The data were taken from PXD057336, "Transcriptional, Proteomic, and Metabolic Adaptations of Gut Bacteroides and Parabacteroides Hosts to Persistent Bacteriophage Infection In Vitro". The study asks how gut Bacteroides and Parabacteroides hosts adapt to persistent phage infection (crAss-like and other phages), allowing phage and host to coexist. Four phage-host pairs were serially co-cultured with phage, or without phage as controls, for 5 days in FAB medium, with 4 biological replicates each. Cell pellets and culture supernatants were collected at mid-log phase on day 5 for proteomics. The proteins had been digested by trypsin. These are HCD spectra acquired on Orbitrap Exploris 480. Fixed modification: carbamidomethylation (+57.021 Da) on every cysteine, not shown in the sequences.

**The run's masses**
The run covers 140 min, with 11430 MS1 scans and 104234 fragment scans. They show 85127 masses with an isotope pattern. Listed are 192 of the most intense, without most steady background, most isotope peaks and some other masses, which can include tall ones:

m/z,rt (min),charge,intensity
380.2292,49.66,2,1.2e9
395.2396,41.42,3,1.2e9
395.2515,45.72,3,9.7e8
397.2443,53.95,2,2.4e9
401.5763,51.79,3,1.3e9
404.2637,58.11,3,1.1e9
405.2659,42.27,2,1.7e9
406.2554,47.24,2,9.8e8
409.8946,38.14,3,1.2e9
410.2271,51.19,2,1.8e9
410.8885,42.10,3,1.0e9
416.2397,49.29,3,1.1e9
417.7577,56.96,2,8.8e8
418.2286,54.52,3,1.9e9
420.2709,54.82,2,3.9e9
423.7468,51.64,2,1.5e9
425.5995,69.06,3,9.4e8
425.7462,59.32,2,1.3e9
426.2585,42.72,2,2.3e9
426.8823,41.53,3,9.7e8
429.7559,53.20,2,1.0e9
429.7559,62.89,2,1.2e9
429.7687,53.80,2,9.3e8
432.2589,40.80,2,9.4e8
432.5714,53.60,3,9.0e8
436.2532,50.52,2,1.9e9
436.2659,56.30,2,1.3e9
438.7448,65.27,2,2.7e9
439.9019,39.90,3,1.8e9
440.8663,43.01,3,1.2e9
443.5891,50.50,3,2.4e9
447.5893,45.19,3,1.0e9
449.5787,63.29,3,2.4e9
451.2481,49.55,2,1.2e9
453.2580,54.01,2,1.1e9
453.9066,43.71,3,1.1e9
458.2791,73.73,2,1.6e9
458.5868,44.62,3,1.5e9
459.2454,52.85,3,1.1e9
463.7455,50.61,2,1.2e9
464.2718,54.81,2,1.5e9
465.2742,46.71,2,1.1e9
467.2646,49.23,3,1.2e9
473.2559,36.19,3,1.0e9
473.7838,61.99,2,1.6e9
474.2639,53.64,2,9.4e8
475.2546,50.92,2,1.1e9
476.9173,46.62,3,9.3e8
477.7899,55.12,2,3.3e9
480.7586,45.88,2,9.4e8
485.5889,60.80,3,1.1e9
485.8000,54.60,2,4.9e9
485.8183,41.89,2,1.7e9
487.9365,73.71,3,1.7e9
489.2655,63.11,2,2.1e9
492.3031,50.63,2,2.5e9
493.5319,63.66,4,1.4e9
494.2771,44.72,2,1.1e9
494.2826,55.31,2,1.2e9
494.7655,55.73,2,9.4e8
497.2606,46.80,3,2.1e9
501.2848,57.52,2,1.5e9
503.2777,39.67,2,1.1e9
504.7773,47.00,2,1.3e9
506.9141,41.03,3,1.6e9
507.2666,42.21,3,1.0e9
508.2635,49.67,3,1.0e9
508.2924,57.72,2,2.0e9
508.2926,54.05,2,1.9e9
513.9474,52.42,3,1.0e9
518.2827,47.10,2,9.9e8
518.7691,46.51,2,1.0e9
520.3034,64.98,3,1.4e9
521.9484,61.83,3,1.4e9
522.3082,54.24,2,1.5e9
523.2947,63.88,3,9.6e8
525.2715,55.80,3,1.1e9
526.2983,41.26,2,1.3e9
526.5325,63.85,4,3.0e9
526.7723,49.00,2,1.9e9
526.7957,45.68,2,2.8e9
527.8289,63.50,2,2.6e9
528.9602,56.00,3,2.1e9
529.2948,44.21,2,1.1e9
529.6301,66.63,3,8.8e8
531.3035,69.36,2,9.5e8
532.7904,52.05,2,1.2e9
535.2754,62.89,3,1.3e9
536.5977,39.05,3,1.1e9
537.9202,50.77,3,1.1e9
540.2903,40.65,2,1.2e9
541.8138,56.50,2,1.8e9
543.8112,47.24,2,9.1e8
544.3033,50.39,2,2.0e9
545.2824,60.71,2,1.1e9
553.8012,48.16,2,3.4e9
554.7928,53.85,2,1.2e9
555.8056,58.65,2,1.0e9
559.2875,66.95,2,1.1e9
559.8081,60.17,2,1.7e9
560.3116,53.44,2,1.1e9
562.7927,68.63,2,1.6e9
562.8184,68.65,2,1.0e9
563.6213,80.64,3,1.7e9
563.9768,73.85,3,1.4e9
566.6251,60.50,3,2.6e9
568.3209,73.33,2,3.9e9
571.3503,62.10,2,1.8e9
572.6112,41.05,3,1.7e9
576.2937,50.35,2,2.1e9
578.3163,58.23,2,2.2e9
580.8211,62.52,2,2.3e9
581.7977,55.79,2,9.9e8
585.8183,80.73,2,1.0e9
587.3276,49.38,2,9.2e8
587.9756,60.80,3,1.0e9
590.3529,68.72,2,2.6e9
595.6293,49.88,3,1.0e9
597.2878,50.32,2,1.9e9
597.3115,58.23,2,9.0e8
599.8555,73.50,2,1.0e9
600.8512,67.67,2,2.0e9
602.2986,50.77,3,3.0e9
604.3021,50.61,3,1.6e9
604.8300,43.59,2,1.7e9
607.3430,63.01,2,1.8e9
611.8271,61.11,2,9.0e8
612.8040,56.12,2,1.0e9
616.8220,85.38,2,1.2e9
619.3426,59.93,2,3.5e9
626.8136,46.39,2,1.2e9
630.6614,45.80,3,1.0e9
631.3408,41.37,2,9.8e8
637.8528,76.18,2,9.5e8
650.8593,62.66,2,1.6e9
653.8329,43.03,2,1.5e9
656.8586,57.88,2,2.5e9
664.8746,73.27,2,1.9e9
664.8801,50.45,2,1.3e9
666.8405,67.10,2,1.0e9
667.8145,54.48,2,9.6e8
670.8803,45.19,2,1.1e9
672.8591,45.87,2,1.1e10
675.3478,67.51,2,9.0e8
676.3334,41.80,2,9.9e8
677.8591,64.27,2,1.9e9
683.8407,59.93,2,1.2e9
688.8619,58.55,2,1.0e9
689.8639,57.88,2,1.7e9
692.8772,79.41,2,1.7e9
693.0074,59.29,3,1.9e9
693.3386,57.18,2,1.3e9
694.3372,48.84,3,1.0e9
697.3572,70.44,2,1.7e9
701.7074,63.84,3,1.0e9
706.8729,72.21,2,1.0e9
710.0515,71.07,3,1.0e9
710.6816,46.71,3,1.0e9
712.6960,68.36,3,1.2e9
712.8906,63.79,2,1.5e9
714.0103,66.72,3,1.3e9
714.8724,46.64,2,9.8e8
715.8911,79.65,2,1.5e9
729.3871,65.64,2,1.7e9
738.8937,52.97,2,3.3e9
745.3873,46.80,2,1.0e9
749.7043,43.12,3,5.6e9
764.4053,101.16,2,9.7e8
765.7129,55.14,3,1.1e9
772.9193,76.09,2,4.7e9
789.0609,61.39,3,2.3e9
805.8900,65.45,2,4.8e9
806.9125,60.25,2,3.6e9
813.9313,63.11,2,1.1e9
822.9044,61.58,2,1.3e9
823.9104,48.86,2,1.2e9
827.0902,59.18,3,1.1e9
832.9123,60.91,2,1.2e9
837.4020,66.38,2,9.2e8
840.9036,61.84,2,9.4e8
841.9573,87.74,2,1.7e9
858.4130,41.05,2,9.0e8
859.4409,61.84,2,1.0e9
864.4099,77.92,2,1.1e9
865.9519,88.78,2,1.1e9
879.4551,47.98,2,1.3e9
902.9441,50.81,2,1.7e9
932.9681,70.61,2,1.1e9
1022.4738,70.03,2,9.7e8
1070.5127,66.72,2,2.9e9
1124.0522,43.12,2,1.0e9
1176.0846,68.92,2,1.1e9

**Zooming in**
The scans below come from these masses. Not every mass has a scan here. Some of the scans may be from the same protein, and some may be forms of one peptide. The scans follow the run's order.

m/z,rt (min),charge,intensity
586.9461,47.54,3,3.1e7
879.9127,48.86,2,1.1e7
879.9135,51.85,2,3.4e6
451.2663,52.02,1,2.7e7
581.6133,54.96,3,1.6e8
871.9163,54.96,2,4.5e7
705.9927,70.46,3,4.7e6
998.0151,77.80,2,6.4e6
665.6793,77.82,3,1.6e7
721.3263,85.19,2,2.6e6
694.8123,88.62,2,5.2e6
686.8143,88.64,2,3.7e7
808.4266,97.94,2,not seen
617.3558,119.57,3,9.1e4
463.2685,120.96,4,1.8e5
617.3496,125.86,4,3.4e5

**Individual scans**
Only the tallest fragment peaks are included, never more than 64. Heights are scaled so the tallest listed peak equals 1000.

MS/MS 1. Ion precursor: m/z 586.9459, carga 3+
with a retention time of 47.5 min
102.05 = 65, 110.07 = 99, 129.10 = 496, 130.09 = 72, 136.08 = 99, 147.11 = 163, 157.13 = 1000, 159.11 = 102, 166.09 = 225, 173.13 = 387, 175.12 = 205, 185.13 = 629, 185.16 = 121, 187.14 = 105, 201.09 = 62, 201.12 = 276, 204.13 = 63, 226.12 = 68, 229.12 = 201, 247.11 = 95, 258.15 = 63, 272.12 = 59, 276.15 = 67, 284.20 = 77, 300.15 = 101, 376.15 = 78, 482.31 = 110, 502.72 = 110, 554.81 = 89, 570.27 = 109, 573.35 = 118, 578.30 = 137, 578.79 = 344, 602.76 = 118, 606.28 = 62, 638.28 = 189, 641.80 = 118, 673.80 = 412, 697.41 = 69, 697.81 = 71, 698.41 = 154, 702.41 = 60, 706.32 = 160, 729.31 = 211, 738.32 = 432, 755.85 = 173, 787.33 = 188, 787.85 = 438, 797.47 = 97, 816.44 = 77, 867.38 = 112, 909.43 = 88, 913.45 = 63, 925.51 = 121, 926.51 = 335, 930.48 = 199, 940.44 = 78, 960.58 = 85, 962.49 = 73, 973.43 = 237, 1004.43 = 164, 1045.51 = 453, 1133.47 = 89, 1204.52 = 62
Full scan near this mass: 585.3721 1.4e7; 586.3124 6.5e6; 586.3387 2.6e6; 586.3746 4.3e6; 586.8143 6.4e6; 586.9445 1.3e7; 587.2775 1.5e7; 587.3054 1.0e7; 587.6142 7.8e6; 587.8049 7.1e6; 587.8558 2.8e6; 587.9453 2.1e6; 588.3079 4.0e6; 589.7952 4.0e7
Fragment assignments: 147.11 y1, 276.15 y2, 867.38 y7, 1004.43 y8, 502.72 y8++, 1133.47 y9, 1204.52 y10, 602.76 y10++, 638.28 y11++, 673.80 y12++, 738.32 y13++, 787.85 y14++, 185.13 b2, 284.20 b3, 129.10 y1-H2O, 130.09 y1-NH3, 258.15 y2-H2O, 606.28 y5-NH3, 940.44 y8-CH4SO, 641.80 y12-CH4SO++, 706.32 y13-CH4SO++, 729.31 y13-H2O++, 755.85 y14-CH4SO++, 157.13 a2, 173.13 int. SL-CO, 201.09 int. EA, 201.12 int. SL, 229.12 int. VE, 272.12 int. EAA, 300.15 int. VEA, 102.05 imm E, 110.07 imm H
Matches:
1. ALVEAAAEHDESLM(ox)EK | 99%
Further peaks fit a co-eluting peptide: KDNNEWLVR/2 at m/z 587.31, with 175.12 y1, 573.35 y4, 787.33 b6, 816.44 y6, 930.48 y7, 1045.51 y8

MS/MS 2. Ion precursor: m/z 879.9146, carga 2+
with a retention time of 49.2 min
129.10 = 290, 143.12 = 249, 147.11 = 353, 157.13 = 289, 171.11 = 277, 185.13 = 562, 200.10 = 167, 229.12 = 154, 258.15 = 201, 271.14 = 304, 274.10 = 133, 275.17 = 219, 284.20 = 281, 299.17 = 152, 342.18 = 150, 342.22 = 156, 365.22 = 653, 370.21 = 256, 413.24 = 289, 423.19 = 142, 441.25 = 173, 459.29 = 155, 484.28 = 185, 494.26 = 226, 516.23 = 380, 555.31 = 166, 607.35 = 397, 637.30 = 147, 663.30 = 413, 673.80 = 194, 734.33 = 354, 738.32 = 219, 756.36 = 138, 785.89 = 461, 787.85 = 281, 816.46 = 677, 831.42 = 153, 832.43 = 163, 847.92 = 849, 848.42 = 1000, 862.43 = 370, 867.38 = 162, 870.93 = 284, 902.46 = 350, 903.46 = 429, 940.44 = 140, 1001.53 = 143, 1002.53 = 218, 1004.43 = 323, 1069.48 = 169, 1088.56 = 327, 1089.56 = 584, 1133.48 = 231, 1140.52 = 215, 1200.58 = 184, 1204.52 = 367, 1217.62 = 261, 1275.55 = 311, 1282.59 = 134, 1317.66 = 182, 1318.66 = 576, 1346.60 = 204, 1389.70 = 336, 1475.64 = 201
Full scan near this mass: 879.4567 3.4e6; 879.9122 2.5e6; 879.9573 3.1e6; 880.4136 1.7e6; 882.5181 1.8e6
The same neutral mass as scan 1, at another charge, but 2 min later. Shared peaks include that scan's y1, y7, y8, y9, y10, y12++, y13++ and y14++.
Fragment assignments: 147.11 y1, 423.19 y3, 867.38 y7, 1004.43 y8, 1133.48 y9, 1204.52 y10, 1275.55 y11, 1346.60 y12, 673.80 y12++, 1475.64 y13, 738.32 y13++, 787.85 y14++, 185.13 b2, 284.20 b3, 484.28 b5, 555.31 b6, 129.10 y1-H2O, 258.15 y2-H2O, 734.33 y6-H2O, 940.44 y8-CH4SO, 1069.48 y9-CH4SO, 1140.52 y10-CH4SO, 1282.59 y12-CH4SO, 157.13 a2, 847.92 p-CH4SO++, 848.42 p-CH4SO++ iso1
Matches:
1. ALVEAAAEHDESLM(ox)EK | 99%
Further peaks fit a co-eluting peptide: AVAGAATQSVADQEAIQK/2 at m/z 879.46, with 171.11 b2, 275.17 y2, 299.17 b4, 370.21 b5, 441.25 b6, 459.29 y4, 831.42 y7, 902.46 y8, 1001.53 y9, 1088.56 y10, 1317.66 y12

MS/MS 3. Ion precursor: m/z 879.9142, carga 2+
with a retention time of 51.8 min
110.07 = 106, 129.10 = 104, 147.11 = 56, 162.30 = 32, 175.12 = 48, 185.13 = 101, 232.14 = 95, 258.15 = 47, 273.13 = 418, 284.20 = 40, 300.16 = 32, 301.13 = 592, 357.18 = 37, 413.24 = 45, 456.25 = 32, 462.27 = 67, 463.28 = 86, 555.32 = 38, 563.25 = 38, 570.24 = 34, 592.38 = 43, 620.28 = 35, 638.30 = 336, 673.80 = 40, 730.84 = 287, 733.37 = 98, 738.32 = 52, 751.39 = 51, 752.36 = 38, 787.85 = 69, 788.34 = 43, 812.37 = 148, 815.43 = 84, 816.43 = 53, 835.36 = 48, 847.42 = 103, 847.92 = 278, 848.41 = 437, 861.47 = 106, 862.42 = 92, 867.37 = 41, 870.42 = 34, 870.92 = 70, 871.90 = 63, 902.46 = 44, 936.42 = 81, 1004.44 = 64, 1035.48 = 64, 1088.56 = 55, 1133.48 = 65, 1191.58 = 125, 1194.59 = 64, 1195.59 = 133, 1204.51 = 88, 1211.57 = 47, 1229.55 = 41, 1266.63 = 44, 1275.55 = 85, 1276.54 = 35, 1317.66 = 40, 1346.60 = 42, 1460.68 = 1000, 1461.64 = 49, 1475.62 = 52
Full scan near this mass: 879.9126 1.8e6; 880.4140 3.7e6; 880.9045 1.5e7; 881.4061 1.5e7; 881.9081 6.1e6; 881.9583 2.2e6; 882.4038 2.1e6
Same precursor as scan 2, but 3 min later. The peaks in common include scan 2's y9, y10, y11, y12, y12++, y13, y13++ and y14++.
Fragment assignments: 147.11 y1, 752.36 y6, 867.37 y7, 1004.44 y8, 1133.48 y9, 1204.51 y10, 1275.55 y11, 1346.60 y12, 673.80 y12++, 1475.62 y13, 738.32 y13++, 787.85 y14++, 185.13 b2, 284.20 b3, 413.24 b4, 555.32 b6, 129.10 y1-H2O, 258.15 y2-H2O, 847.92 p-CH4SO++, 870.92 p-H2O++, 110.07 imm H
Matches:
1. ALVEAAAEHDESLM(ox)EK | 99%

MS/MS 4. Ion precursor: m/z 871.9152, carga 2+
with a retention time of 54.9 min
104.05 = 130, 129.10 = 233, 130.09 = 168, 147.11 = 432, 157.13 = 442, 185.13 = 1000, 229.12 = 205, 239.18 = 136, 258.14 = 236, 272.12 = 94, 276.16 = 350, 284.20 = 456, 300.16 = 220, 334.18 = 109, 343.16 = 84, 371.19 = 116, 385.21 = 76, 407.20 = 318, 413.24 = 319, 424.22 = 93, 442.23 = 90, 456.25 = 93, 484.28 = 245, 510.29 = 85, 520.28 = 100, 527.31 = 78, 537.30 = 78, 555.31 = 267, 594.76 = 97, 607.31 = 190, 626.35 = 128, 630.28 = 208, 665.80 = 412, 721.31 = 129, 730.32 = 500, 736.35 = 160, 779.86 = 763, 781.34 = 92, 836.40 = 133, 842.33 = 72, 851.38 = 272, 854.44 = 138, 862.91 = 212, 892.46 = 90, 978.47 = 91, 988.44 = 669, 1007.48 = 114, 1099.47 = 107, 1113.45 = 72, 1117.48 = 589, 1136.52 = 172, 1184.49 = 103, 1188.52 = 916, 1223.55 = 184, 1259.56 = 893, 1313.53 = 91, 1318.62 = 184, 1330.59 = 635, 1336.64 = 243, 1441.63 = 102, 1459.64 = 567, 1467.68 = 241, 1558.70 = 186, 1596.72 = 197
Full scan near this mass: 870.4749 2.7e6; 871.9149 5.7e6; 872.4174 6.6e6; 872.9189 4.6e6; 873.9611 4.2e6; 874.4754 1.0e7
Relative to scan 3, this peptide measures about 16.00 Da lighter. The peaks in common include that scan's b2, b3, b4, b6 and y1. Shifted by that mass: scan 3's y6 to 736.35, y7 to 851.38, y8 to 988.44, y9 to 1117.48, y10 to 1188.52.
Fragment assignments: 147.11 y1, 276.16 y2, 407.20 y3, 520.28 y4, 607.31 y5, 736.35 y6, 851.38 y7, 988.44 y8, 1117.48 y9, 1188.52 y10, 594.76 y10++, 1259.56 y11, 630.28 y11++, 1330.59 y12, 665.80 y12++, 1459.64 y13, 730.32 y13++, 1558.70 y14, 779.86 y14++, 836.40 y15++, 185.13 b2, 284.20 b3, 413.24 b4, 484.28 b5, 555.31 b6, 626.35 b7, 892.46 b9, 1007.48 b10, 1136.52 b11, 1223.55 b12, 1336.64 b13, 1467.68 b14, 1596.72 b15, 129.10 y1-H2O, 130.09 y1-NH3, 258.14 y2-H2O, 1099.47 y9-H2O, 1441.63 y13-H2O, 721.31 y13-H2O++, 537.30 b6-H2O, 1318.62 b13-H2O, 157.13 a2, 862.91 p-H2O++, 229.12 int. VE, 272.12 int. EAA, 300.16 int. VEA, 343.16 int. EAAA, 371.19 int. VEAA, 104.05 imm M
Matches:
1. ALVEAAAEHDESLMEK | 99%

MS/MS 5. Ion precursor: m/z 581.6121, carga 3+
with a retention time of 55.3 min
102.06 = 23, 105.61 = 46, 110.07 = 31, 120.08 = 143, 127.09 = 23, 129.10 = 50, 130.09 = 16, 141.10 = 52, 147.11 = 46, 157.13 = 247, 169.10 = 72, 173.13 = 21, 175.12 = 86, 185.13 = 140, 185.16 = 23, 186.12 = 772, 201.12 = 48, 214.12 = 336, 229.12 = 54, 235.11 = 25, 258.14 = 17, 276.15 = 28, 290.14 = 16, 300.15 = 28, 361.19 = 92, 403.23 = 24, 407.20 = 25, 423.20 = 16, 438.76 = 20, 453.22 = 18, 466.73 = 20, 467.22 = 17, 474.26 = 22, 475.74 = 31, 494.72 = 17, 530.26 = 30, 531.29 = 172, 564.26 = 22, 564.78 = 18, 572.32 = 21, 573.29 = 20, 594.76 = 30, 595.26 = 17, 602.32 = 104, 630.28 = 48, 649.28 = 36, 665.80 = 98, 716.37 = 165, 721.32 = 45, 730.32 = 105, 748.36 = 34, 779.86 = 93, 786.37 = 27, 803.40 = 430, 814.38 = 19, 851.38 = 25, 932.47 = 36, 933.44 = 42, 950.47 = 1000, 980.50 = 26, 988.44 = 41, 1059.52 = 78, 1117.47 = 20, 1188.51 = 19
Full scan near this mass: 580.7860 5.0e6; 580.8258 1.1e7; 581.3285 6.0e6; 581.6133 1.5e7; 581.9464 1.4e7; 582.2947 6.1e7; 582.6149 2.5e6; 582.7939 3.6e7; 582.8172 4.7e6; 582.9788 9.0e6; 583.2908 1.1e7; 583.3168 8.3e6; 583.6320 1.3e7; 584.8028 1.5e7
The same neutral mass as scan 4, in a different charge state and at about the same time. Shared peaks include scan 4's y8, y9, y10, y10++, y11++, y12++, y13++ and y14++.
Fragment assignments: 147.11 y1, 276.15 y2, 407.20 y3, 851.38 y7, 988.44 y8, 494.72 y8++, 1117.47 y9, 1188.51 y10, 594.76 y10++, 630.28 y11++, 665.80 y12++, 730.32 y13++, 779.86 y14++, 185.13 b2, 129.10 y1-H2O, 130.09 y1-NH3, 258.14 y2-H2O, 721.32 y13-H2O++, 157.13 a2, 102.06 imm E, 110.07 imm H
Matches:
1. ALVEAAAEHDESLMEK | 99%
Further peaks fit a co-eluting peptide: NVFSNAGALDR/2 at m/z 582.29, with 175.12 y1, 214.12 b2, 290.14 y2, 361.19 b3, 531.29 y5, 602.32 y6, 716.37 y7, 803.40 y8, 950.47 y9

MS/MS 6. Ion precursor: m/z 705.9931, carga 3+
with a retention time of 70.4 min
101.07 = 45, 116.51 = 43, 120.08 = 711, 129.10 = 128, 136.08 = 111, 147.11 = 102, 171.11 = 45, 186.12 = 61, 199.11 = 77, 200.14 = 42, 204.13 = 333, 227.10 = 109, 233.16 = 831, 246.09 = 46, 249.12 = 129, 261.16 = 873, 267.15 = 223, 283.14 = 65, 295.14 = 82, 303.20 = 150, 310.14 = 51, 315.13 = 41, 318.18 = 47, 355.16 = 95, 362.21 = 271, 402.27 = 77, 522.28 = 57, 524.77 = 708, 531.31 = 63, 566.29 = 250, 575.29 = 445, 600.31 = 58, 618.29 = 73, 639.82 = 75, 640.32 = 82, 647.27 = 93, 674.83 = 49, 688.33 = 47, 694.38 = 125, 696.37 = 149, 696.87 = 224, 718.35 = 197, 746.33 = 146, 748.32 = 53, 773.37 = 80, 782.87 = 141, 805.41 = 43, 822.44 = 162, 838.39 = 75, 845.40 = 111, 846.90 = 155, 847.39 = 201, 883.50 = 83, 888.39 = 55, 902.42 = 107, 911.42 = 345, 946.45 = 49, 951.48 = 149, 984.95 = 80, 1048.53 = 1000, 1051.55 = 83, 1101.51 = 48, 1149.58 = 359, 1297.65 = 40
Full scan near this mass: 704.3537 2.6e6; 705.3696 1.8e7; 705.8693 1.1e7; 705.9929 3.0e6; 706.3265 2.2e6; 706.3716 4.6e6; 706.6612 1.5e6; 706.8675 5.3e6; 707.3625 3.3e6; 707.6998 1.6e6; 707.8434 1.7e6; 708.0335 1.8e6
Fragment assignments: 618.29 y10++, 674.83 y11++, 718.35 y12++, 782.87 y13++, 846.90 y14++, 911.42 y15++, 984.95 y16++, 295.14 b2, 838.39 y14-NH3++, 902.42 y15-H2O++, 267.15 a2, 101.07 imm Q, 120.08 imm F, 847.39 y14++ iso1
Matches:
1. FFEQESLTEDEMREGIR | 90%
Further peaks fit a co-eluting peptide: LFTPEQYEVVGK/2 at m/z 705.37, with 147.11 y1, 204.13 y2, 261.16 b2, 303.20 y3, 362.21 b3, 402.27 y4, 531.31 y5, 694.38 y6, 822.44 y7, 951.48 y8, 1048.53 y9, 1149.58 y10

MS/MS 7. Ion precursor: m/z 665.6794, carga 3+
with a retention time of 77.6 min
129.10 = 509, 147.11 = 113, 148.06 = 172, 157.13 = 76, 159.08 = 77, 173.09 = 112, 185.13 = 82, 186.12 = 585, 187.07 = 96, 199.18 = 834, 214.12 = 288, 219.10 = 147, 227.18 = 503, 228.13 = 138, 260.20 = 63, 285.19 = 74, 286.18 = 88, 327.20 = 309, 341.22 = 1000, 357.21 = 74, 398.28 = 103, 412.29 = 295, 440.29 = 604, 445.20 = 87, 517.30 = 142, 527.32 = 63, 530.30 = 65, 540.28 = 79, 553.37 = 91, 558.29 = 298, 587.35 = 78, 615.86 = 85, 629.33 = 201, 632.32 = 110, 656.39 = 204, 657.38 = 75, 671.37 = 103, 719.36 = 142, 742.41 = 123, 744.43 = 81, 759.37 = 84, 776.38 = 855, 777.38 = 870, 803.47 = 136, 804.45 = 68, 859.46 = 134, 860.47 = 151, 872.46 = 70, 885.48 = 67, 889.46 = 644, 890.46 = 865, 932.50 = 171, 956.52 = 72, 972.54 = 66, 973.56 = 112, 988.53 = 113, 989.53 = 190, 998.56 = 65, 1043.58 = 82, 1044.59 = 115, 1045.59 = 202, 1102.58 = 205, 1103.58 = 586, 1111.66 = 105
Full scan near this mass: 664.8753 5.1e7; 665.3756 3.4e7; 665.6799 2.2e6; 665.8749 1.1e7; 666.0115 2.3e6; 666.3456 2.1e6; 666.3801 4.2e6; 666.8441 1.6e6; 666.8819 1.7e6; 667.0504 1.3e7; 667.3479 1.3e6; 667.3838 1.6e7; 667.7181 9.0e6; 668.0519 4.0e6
Fragment assignments: 147.11 y1, 187.07 b2, 129.10 y1-H2O, 159.08 a2
Matches:
1. GEVVKPDPNGPTSLYFFK | 60%
2. another sequence or form | 40%
Further peaks fit a co-eluting peptide: IINVLGSDGKLAE/2 at m/z 664.87, with 148.06 y1, 219.10 y2, 227.18 b2, 341.22 b3, 440.29 b4, 517.30 y5, 553.37 b5, 632.32 y6, 719.36 y7, 776.38 y8, 889.46 y9, 988.53 y10, 1102.58 y11

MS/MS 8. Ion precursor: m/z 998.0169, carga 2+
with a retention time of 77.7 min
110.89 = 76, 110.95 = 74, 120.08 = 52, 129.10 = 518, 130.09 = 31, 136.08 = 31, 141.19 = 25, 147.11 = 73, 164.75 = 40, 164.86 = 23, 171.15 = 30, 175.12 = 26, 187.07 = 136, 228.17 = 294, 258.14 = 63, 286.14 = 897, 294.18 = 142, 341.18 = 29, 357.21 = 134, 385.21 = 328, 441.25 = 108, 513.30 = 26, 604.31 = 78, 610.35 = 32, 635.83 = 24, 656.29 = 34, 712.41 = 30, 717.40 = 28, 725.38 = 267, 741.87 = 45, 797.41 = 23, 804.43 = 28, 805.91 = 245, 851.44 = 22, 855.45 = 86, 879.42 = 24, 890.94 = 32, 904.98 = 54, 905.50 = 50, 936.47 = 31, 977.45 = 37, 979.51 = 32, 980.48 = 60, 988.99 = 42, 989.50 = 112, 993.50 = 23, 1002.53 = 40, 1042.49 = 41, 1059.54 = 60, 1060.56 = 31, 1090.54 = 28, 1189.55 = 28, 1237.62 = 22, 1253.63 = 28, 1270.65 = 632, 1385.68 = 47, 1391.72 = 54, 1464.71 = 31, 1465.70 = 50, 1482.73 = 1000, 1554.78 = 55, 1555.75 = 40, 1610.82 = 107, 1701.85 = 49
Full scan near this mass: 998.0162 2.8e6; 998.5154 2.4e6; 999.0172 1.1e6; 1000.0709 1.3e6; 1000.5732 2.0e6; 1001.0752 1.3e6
Fragment assignments: 147.11 y1, 294.18 y2, 441.25 y3, 604.31 y4, 717.40 y5, 804.43 y6, 1002.53 y8, 1059.54 y9, 1270.65 y11, 635.83 y11++, 1385.68 y12, 1482.73 y13, 741.87 y13++, 1610.82 y14, 805.91 y14++, 855.45 y15++, 904.98 y16++, 187.07 b2, 286.14 b3, 385.21 b4, 513.30 b5, 610.35 b6, 725.38 b7, 936.47 b9, 993.50 b10, 1391.72 b14, 1554.78 b15, 1701.85 b16, 129.10 y1-H2O, 130.09 y1-NH3, 1253.63 y11-NH3, 1464.71 y13-H2O, 1465.70 y13-NH3, 797.41 y14-NH3++, 258.14 a3, 357.21 a4, 989.50 p-NH3++, 228.17 int. VK, 341.18 int. KPD, 120.08 imm F, 136.08 imm Y
Matches:
1. GEVVKPDPNGPTSLYFFK | 99%

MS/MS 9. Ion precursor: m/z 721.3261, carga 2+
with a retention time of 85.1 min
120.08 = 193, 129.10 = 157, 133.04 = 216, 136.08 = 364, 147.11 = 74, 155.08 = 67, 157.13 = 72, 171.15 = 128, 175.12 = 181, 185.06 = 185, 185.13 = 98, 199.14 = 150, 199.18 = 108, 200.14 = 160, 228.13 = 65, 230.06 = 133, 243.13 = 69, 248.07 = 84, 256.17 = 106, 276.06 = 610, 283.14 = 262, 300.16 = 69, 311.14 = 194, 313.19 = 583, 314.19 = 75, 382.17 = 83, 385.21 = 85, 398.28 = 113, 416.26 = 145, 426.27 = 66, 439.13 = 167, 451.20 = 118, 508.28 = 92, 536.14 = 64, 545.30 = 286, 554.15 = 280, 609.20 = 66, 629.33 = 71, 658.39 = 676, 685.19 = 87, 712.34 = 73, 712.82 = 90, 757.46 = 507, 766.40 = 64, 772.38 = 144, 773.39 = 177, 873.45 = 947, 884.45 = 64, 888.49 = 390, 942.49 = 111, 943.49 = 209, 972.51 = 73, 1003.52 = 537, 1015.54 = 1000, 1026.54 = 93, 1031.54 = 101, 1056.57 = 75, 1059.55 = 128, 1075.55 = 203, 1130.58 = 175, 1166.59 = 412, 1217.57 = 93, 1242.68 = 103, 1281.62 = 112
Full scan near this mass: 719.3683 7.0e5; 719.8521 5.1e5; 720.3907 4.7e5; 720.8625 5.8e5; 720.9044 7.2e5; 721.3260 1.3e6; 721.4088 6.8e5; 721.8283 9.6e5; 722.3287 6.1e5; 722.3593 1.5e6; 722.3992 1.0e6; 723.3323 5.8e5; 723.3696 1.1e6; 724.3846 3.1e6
Fragment assignments: 175.12 y1, 416.26 y3, 545.30 y4, 658.39 y5, 757.46 y6, 888.49 y7, 1003.52 y8, 1166.59 y9, 1281.62 y10, 276.06 b2, 439.13 b3, 554.15 b4, 685.19 b5, 536.14 b4-H2O, 133.04 a1, 248.07 a2, 712.82 p-NH3++, 243.13 int. LE, 136.08 imm Y
Matches:
1. CDYDMVLEQLR | 99%

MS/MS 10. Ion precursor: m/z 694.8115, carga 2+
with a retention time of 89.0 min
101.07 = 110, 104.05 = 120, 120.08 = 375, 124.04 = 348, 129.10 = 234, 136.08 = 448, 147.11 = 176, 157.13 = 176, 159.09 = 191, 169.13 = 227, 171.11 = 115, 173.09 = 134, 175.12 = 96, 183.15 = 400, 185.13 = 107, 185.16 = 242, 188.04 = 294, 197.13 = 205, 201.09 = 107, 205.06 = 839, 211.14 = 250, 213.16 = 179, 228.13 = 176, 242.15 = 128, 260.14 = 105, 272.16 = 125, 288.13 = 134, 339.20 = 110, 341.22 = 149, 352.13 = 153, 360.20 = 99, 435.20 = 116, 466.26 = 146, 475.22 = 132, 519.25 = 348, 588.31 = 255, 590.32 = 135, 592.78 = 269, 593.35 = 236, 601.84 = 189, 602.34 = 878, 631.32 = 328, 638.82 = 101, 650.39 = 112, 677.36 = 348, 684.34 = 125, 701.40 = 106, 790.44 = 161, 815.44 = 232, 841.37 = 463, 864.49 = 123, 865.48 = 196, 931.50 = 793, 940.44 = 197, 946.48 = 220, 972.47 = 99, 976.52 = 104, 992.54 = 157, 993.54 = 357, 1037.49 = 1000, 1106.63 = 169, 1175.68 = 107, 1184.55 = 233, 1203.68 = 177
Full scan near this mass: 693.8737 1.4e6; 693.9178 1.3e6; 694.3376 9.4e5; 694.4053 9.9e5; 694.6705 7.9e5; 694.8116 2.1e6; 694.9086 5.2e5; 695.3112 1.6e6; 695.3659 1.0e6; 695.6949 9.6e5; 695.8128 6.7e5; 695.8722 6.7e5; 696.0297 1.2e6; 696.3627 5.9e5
Fragment assignments: 147.11 y1, 435.20 y4, 841.37 y7, 940.44 y8, 1037.49 y9, 519.25 y9++, 1184.55 y10, 592.78 y10++, 205.06 b2, 352.13 b3, 129.10 y1-H2O, 288.13 b3-CH4SO, 631.32 b6-CH4SO, 104.05 imm M, 120.08 imm F
Matches:
1. GM(ox)FPVFCVCAGK | 99%
Further peaks fit a co-eluting peptide: AEADKTVEQYMNLIDNAR/3 at m/z 694.34, with 175.12 y1, 201.09 b2, 360.20 y3, 475.22 y4, 588.31 y5, 701.40 y6, 815.44 y7, 946.48 y8, 972.47 b9

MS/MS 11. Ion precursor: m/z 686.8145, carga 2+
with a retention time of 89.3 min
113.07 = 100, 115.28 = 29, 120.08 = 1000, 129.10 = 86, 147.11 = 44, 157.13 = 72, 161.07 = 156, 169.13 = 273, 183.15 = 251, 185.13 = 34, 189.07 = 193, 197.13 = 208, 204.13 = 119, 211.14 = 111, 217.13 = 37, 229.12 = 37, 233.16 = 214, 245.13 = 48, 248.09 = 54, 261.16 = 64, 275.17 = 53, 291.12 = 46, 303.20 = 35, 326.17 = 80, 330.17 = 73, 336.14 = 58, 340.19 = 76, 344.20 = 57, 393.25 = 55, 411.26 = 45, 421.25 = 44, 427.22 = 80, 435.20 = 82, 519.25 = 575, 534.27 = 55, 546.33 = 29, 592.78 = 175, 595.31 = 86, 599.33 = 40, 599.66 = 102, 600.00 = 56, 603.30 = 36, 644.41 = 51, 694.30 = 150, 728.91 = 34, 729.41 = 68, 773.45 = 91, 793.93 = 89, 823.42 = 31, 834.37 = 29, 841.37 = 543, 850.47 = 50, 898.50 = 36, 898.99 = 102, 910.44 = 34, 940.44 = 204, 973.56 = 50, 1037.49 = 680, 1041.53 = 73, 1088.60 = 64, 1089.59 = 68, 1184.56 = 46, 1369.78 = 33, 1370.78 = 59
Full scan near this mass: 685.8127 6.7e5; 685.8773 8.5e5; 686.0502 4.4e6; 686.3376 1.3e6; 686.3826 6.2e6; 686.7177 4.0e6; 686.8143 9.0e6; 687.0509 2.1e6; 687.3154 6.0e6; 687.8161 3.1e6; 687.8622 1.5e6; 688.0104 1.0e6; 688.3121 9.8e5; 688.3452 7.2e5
Compared with scan 10, this peptide measures about 15.99 Da lighter. The peaks in common include scan 10's y1, y4, y7, y8, y9, y9++, y10 and y10++. Moved by the same mass: scan 10's b2 to 189.07, b3 to 336.14.
Fragment assignments: 147.11 y1, 204.13 y2, 275.17 y3, 435.20 y4, 534.27 y5, 694.30 y6, 841.37 y7, 940.44 y8, 1037.49 y9, 519.25 y9++, 1184.56 y10, 592.78 y10++, 189.07 b2, 336.14 b3, 129.10 y1-H2O, 161.07 a2, 169.13 int. PV-CO, 197.13 int. PV, 217.13 int. FP-CO, 245.13 int. FP, 344.20 int. FPV, 603.30 int. PVFCV, 120.08 imm F
Matches:
1. GMFPVFCVCAGK | 99%
Further peaks fit a co-eluting peptide: IFPIESPAIDSIEVNKVGK/3 at m/z 686.05, with 261.16 b2, 303.20 y3, 773.45 y7, 973.56 y9, 1369.78 y13

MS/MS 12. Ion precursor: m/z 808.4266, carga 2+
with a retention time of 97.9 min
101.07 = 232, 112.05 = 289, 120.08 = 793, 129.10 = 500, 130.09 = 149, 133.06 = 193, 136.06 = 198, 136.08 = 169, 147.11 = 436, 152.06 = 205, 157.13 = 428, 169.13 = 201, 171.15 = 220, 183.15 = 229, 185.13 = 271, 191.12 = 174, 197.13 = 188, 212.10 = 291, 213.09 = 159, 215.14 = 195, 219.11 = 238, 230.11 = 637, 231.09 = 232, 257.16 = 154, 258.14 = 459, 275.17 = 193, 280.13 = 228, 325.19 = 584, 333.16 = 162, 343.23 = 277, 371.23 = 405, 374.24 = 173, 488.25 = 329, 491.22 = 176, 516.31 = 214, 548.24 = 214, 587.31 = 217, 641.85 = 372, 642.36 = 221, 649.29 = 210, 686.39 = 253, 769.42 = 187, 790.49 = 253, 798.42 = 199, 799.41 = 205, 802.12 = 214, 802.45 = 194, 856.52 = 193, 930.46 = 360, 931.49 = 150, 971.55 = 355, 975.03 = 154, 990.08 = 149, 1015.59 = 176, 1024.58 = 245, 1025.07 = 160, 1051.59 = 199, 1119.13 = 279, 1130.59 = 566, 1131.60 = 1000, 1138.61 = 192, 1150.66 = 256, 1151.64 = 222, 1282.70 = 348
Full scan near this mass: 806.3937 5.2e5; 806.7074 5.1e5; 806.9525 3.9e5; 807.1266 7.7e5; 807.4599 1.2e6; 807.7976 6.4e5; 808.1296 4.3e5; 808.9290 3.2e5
Fragment assignments: 133.06 y1, 280.13 y2, 491.22 y4, 548.24 y5, 649.29 y6, 930.46 y9, 686.39 b6, 1051.59 b10-NH3, 171.15 a2, 799.41 p-H2O++, 101.07 imm Q, 120.08 imm F, 136.08 imm Y
Matches:
1. VVPVQYPLATGPNFN | 85%
2. another sequence or form | 15%

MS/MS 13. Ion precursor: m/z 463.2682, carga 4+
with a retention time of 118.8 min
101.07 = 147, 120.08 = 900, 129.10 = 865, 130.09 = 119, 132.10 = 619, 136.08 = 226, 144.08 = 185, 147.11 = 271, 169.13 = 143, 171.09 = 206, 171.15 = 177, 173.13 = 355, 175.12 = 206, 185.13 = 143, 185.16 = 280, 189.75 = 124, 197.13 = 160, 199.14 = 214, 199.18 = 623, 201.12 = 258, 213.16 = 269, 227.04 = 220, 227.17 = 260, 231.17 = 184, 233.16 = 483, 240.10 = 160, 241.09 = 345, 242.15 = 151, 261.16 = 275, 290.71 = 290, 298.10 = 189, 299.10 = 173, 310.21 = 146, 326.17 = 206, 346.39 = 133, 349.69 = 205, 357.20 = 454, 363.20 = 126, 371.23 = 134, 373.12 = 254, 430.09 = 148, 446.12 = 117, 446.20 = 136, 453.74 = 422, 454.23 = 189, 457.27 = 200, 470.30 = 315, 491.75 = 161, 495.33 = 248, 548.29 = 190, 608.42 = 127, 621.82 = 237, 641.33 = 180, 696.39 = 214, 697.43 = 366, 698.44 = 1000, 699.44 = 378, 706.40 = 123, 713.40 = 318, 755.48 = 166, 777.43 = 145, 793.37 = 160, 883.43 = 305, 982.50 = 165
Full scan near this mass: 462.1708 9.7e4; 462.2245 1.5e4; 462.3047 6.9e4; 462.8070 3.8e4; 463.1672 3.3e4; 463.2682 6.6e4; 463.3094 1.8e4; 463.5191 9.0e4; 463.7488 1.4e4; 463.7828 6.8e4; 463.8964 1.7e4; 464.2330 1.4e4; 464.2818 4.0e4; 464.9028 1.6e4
Fragment assignments: 147.11 y1, 641.33 y5, 883.43 y7, 982.50 y8, 491.75 y8++, 548.29 y9++, 621.82 y10++, 495.33 b5, 608.42 b6, 755.48 b7, 129.10 y1-H2O, 130.09 y1-NH3, 101.07 imm Q, 120.08 imm F
Matches:
1. LGKPVIFLVNQLDHEK | 90%

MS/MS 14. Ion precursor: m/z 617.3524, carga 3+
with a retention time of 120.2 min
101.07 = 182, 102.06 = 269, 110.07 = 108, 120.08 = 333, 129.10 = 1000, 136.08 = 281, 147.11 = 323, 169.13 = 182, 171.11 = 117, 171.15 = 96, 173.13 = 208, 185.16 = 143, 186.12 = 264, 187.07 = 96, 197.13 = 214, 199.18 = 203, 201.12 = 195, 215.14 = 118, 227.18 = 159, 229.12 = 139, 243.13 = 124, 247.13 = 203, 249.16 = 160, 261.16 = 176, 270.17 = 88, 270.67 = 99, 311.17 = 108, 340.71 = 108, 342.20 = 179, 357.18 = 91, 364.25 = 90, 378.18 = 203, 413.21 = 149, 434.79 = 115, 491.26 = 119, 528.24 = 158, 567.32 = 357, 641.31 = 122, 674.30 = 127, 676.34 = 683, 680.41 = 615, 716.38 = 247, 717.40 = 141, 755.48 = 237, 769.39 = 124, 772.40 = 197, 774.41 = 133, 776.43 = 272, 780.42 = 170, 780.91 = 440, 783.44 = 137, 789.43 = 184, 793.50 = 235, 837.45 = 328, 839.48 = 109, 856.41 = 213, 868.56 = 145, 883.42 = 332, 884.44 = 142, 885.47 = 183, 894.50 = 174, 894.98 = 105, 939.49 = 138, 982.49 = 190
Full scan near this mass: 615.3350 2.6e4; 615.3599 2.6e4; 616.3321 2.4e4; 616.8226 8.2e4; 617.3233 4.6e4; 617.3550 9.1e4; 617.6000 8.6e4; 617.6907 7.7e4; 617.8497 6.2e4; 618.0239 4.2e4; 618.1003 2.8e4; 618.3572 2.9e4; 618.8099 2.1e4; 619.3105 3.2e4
The same neutral mass as scan 13, in a different charge state. Shared peaks include that scan's b7, y1, y7 and y8.
Fragment assignments: 147.11 y1, 413.21 y3, 528.24 y4, 883.42 y7, 982.49 y8, 776.43 y13++, 171.11 b2, 755.48 b7, 868.56 b8, 434.79 b8++, 129.10 y1-H2O, 101.07 imm Q, 102.06 imm E, 110.07 imm H, 120.08 imm F
Matches:
1. LGKPVIFLVNQLDHEK | 90%
Further peaks fit a co-eluting peptide: NKNPLIILESADKQLLGQICAK/4 at m/z 617.35, with 378.18 y3, 491.26 y4, 567.32 b5, 676.34 y6, 680.41 b6, 789.43 y7, 793.50 b7

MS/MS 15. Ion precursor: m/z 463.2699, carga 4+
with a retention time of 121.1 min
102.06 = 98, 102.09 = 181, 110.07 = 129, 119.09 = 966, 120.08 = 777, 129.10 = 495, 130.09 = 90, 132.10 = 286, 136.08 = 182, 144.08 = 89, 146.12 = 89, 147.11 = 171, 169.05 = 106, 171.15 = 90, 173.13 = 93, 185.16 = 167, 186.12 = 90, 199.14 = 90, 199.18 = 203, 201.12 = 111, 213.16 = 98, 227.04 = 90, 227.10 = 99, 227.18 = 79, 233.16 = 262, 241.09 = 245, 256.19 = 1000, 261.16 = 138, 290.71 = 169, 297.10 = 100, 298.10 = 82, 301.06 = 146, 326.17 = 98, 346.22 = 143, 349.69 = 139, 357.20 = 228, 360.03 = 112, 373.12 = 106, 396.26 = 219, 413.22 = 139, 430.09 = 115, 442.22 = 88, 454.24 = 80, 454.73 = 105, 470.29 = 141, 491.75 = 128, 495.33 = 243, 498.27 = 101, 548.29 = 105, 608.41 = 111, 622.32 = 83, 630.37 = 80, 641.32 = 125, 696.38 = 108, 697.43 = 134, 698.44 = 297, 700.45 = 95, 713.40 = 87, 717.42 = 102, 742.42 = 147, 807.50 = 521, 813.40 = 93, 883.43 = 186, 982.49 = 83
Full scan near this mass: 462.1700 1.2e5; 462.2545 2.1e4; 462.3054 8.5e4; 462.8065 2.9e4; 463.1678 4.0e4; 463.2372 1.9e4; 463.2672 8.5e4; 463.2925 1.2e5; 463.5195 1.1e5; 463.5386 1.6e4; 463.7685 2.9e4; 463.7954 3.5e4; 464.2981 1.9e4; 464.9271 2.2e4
The same precursor as scan 13, but 2 min later. Recurring here: scan 13's b5, b6, y1, y5, y7, y8, y8++ and y9++.
Fragment assignments: 147.11 y1, 413.22 y3, 641.32 y5, 883.43 y7, 442.22 y7++, 982.49 y8, 491.75 y8++, 548.29 y9++, 396.26 b4, 495.33 b5, 608.41 b6, 129.10 y1-H2O, 130.09 y1-NH3, 102.06 imm E, 110.07 imm H, 120.08 imm F
Matches:
1. LGKPVIFLVNQLDHEK | 99%

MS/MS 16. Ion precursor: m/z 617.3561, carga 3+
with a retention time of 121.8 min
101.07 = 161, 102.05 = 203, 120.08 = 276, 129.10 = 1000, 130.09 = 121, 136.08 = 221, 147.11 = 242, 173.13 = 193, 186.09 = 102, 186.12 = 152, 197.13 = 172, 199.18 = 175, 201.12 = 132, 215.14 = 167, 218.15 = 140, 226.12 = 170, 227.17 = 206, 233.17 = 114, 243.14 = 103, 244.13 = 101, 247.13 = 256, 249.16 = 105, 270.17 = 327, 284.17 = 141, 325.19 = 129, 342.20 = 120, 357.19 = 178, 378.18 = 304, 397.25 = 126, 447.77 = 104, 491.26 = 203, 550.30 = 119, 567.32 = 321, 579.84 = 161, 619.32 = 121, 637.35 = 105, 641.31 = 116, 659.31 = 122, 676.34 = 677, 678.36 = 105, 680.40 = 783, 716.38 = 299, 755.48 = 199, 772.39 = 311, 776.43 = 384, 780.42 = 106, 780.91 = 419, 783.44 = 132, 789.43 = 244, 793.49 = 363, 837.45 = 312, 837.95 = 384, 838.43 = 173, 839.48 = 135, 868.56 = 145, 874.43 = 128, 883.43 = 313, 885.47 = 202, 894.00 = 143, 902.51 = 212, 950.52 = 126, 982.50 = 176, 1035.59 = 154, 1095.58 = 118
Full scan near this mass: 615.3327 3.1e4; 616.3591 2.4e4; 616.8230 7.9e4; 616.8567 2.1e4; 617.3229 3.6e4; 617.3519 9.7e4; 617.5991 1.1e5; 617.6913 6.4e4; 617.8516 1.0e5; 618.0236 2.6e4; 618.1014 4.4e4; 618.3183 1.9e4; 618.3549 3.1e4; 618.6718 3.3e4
The same neutral mass as scan 13, at another charge, but 3 min later. The peaks in common include that scan's b7, y1, y7 and y8.
Fragment assignments: 147.11 y1, 883.43 y7, 982.50 y8, 1095.58 y9, 678.36 y11++, 776.43 y13++, 755.48 b7, 868.56 b8, 129.10 y1-H2O, 130.09 y1-NH3, 101.07 imm Q, 102.05 imm E, 120.08 imm F
Matches:
1. LGKPVIFLVNQLDHEK | 90%
Further peaks fit a co-eluting peptide: NKNPLIILESADKQLLGQICAK/4 at m/z 617.35, with 218.15 y2, 357.19 b3, 378.18 y3, 491.26 y4, 567.32 b5, 619.32 y5, 676.34 y6, 680.40 b6, 789.43 y7, 793.49 b7, 902.51 y8

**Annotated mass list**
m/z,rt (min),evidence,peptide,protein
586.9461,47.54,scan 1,ALVEAAAEHDESLM(ox)EK,Elongation factor G (A0A3E4KYX4)
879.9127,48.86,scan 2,ALVEAAAEHDESLM(ox)EK,Elongation factor G (A0A3E4KYX4)
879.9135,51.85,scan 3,ALVEAAAEHDESLM(ox)EK,Elongation factor G (A0A3E4KYX4)
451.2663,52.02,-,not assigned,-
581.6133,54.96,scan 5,ALVEAAAEHDESLMEK,Elongation factor G (A0A3E4KYX4)
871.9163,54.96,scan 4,ALVEAAAEHDESLMEK,Elongation factor G (A0A3E4KYX4)
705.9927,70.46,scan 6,FFEQESLTEDEMREGIR,Elongation factor G (A0A3E4KYX4)
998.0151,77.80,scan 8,GEVVKPDPNGPTSLYFFK,Elongation factor G (A0A3E4KYX4)
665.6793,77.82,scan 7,GEVVKPDPNGPTSLYFFK (uncertain),"Elongation factor G (A0A3E4KYX4), if the peptide is right"
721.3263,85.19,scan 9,CDYDMVLEQLR,Elongation factor G (A0A3E4KYX4)
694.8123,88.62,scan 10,GM(ox)FPVFCVCAGK,Elongation factor G (A0A3E4KYX4)
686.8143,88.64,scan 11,GMFPVFCVCAGK,Elongation factor G (A0A3E4KYX4)
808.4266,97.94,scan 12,VVPVQYPLATGPNFN,Elongation factor G (A0A3E4KYX4)
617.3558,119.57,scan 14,LGKPVIFLVNQLDHEK,Elongation factor G (A0A3E4KYX4)
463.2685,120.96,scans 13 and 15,LGKPVIFLVNQLDHEK,Elongation factor G (A0A3E4KYX4)
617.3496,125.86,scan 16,LGKPVIFLVNQLDHEK,Elongation factor G (A0A3E4KYX4)

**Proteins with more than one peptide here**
- Scans 1, 2, 3, 4, 5, 6, 8, 9, 10, 11, 12, 13, 14, 15 and 16: 7 peptides of Elongation factor G (DWX27_15790, A0A3E4KYX4, Bacteroides intestinalis). These scans cover residues 125-151, 158-172, 211-243, 250-261 and 290-307 of its 718 residues. Scan 7 may belong here too.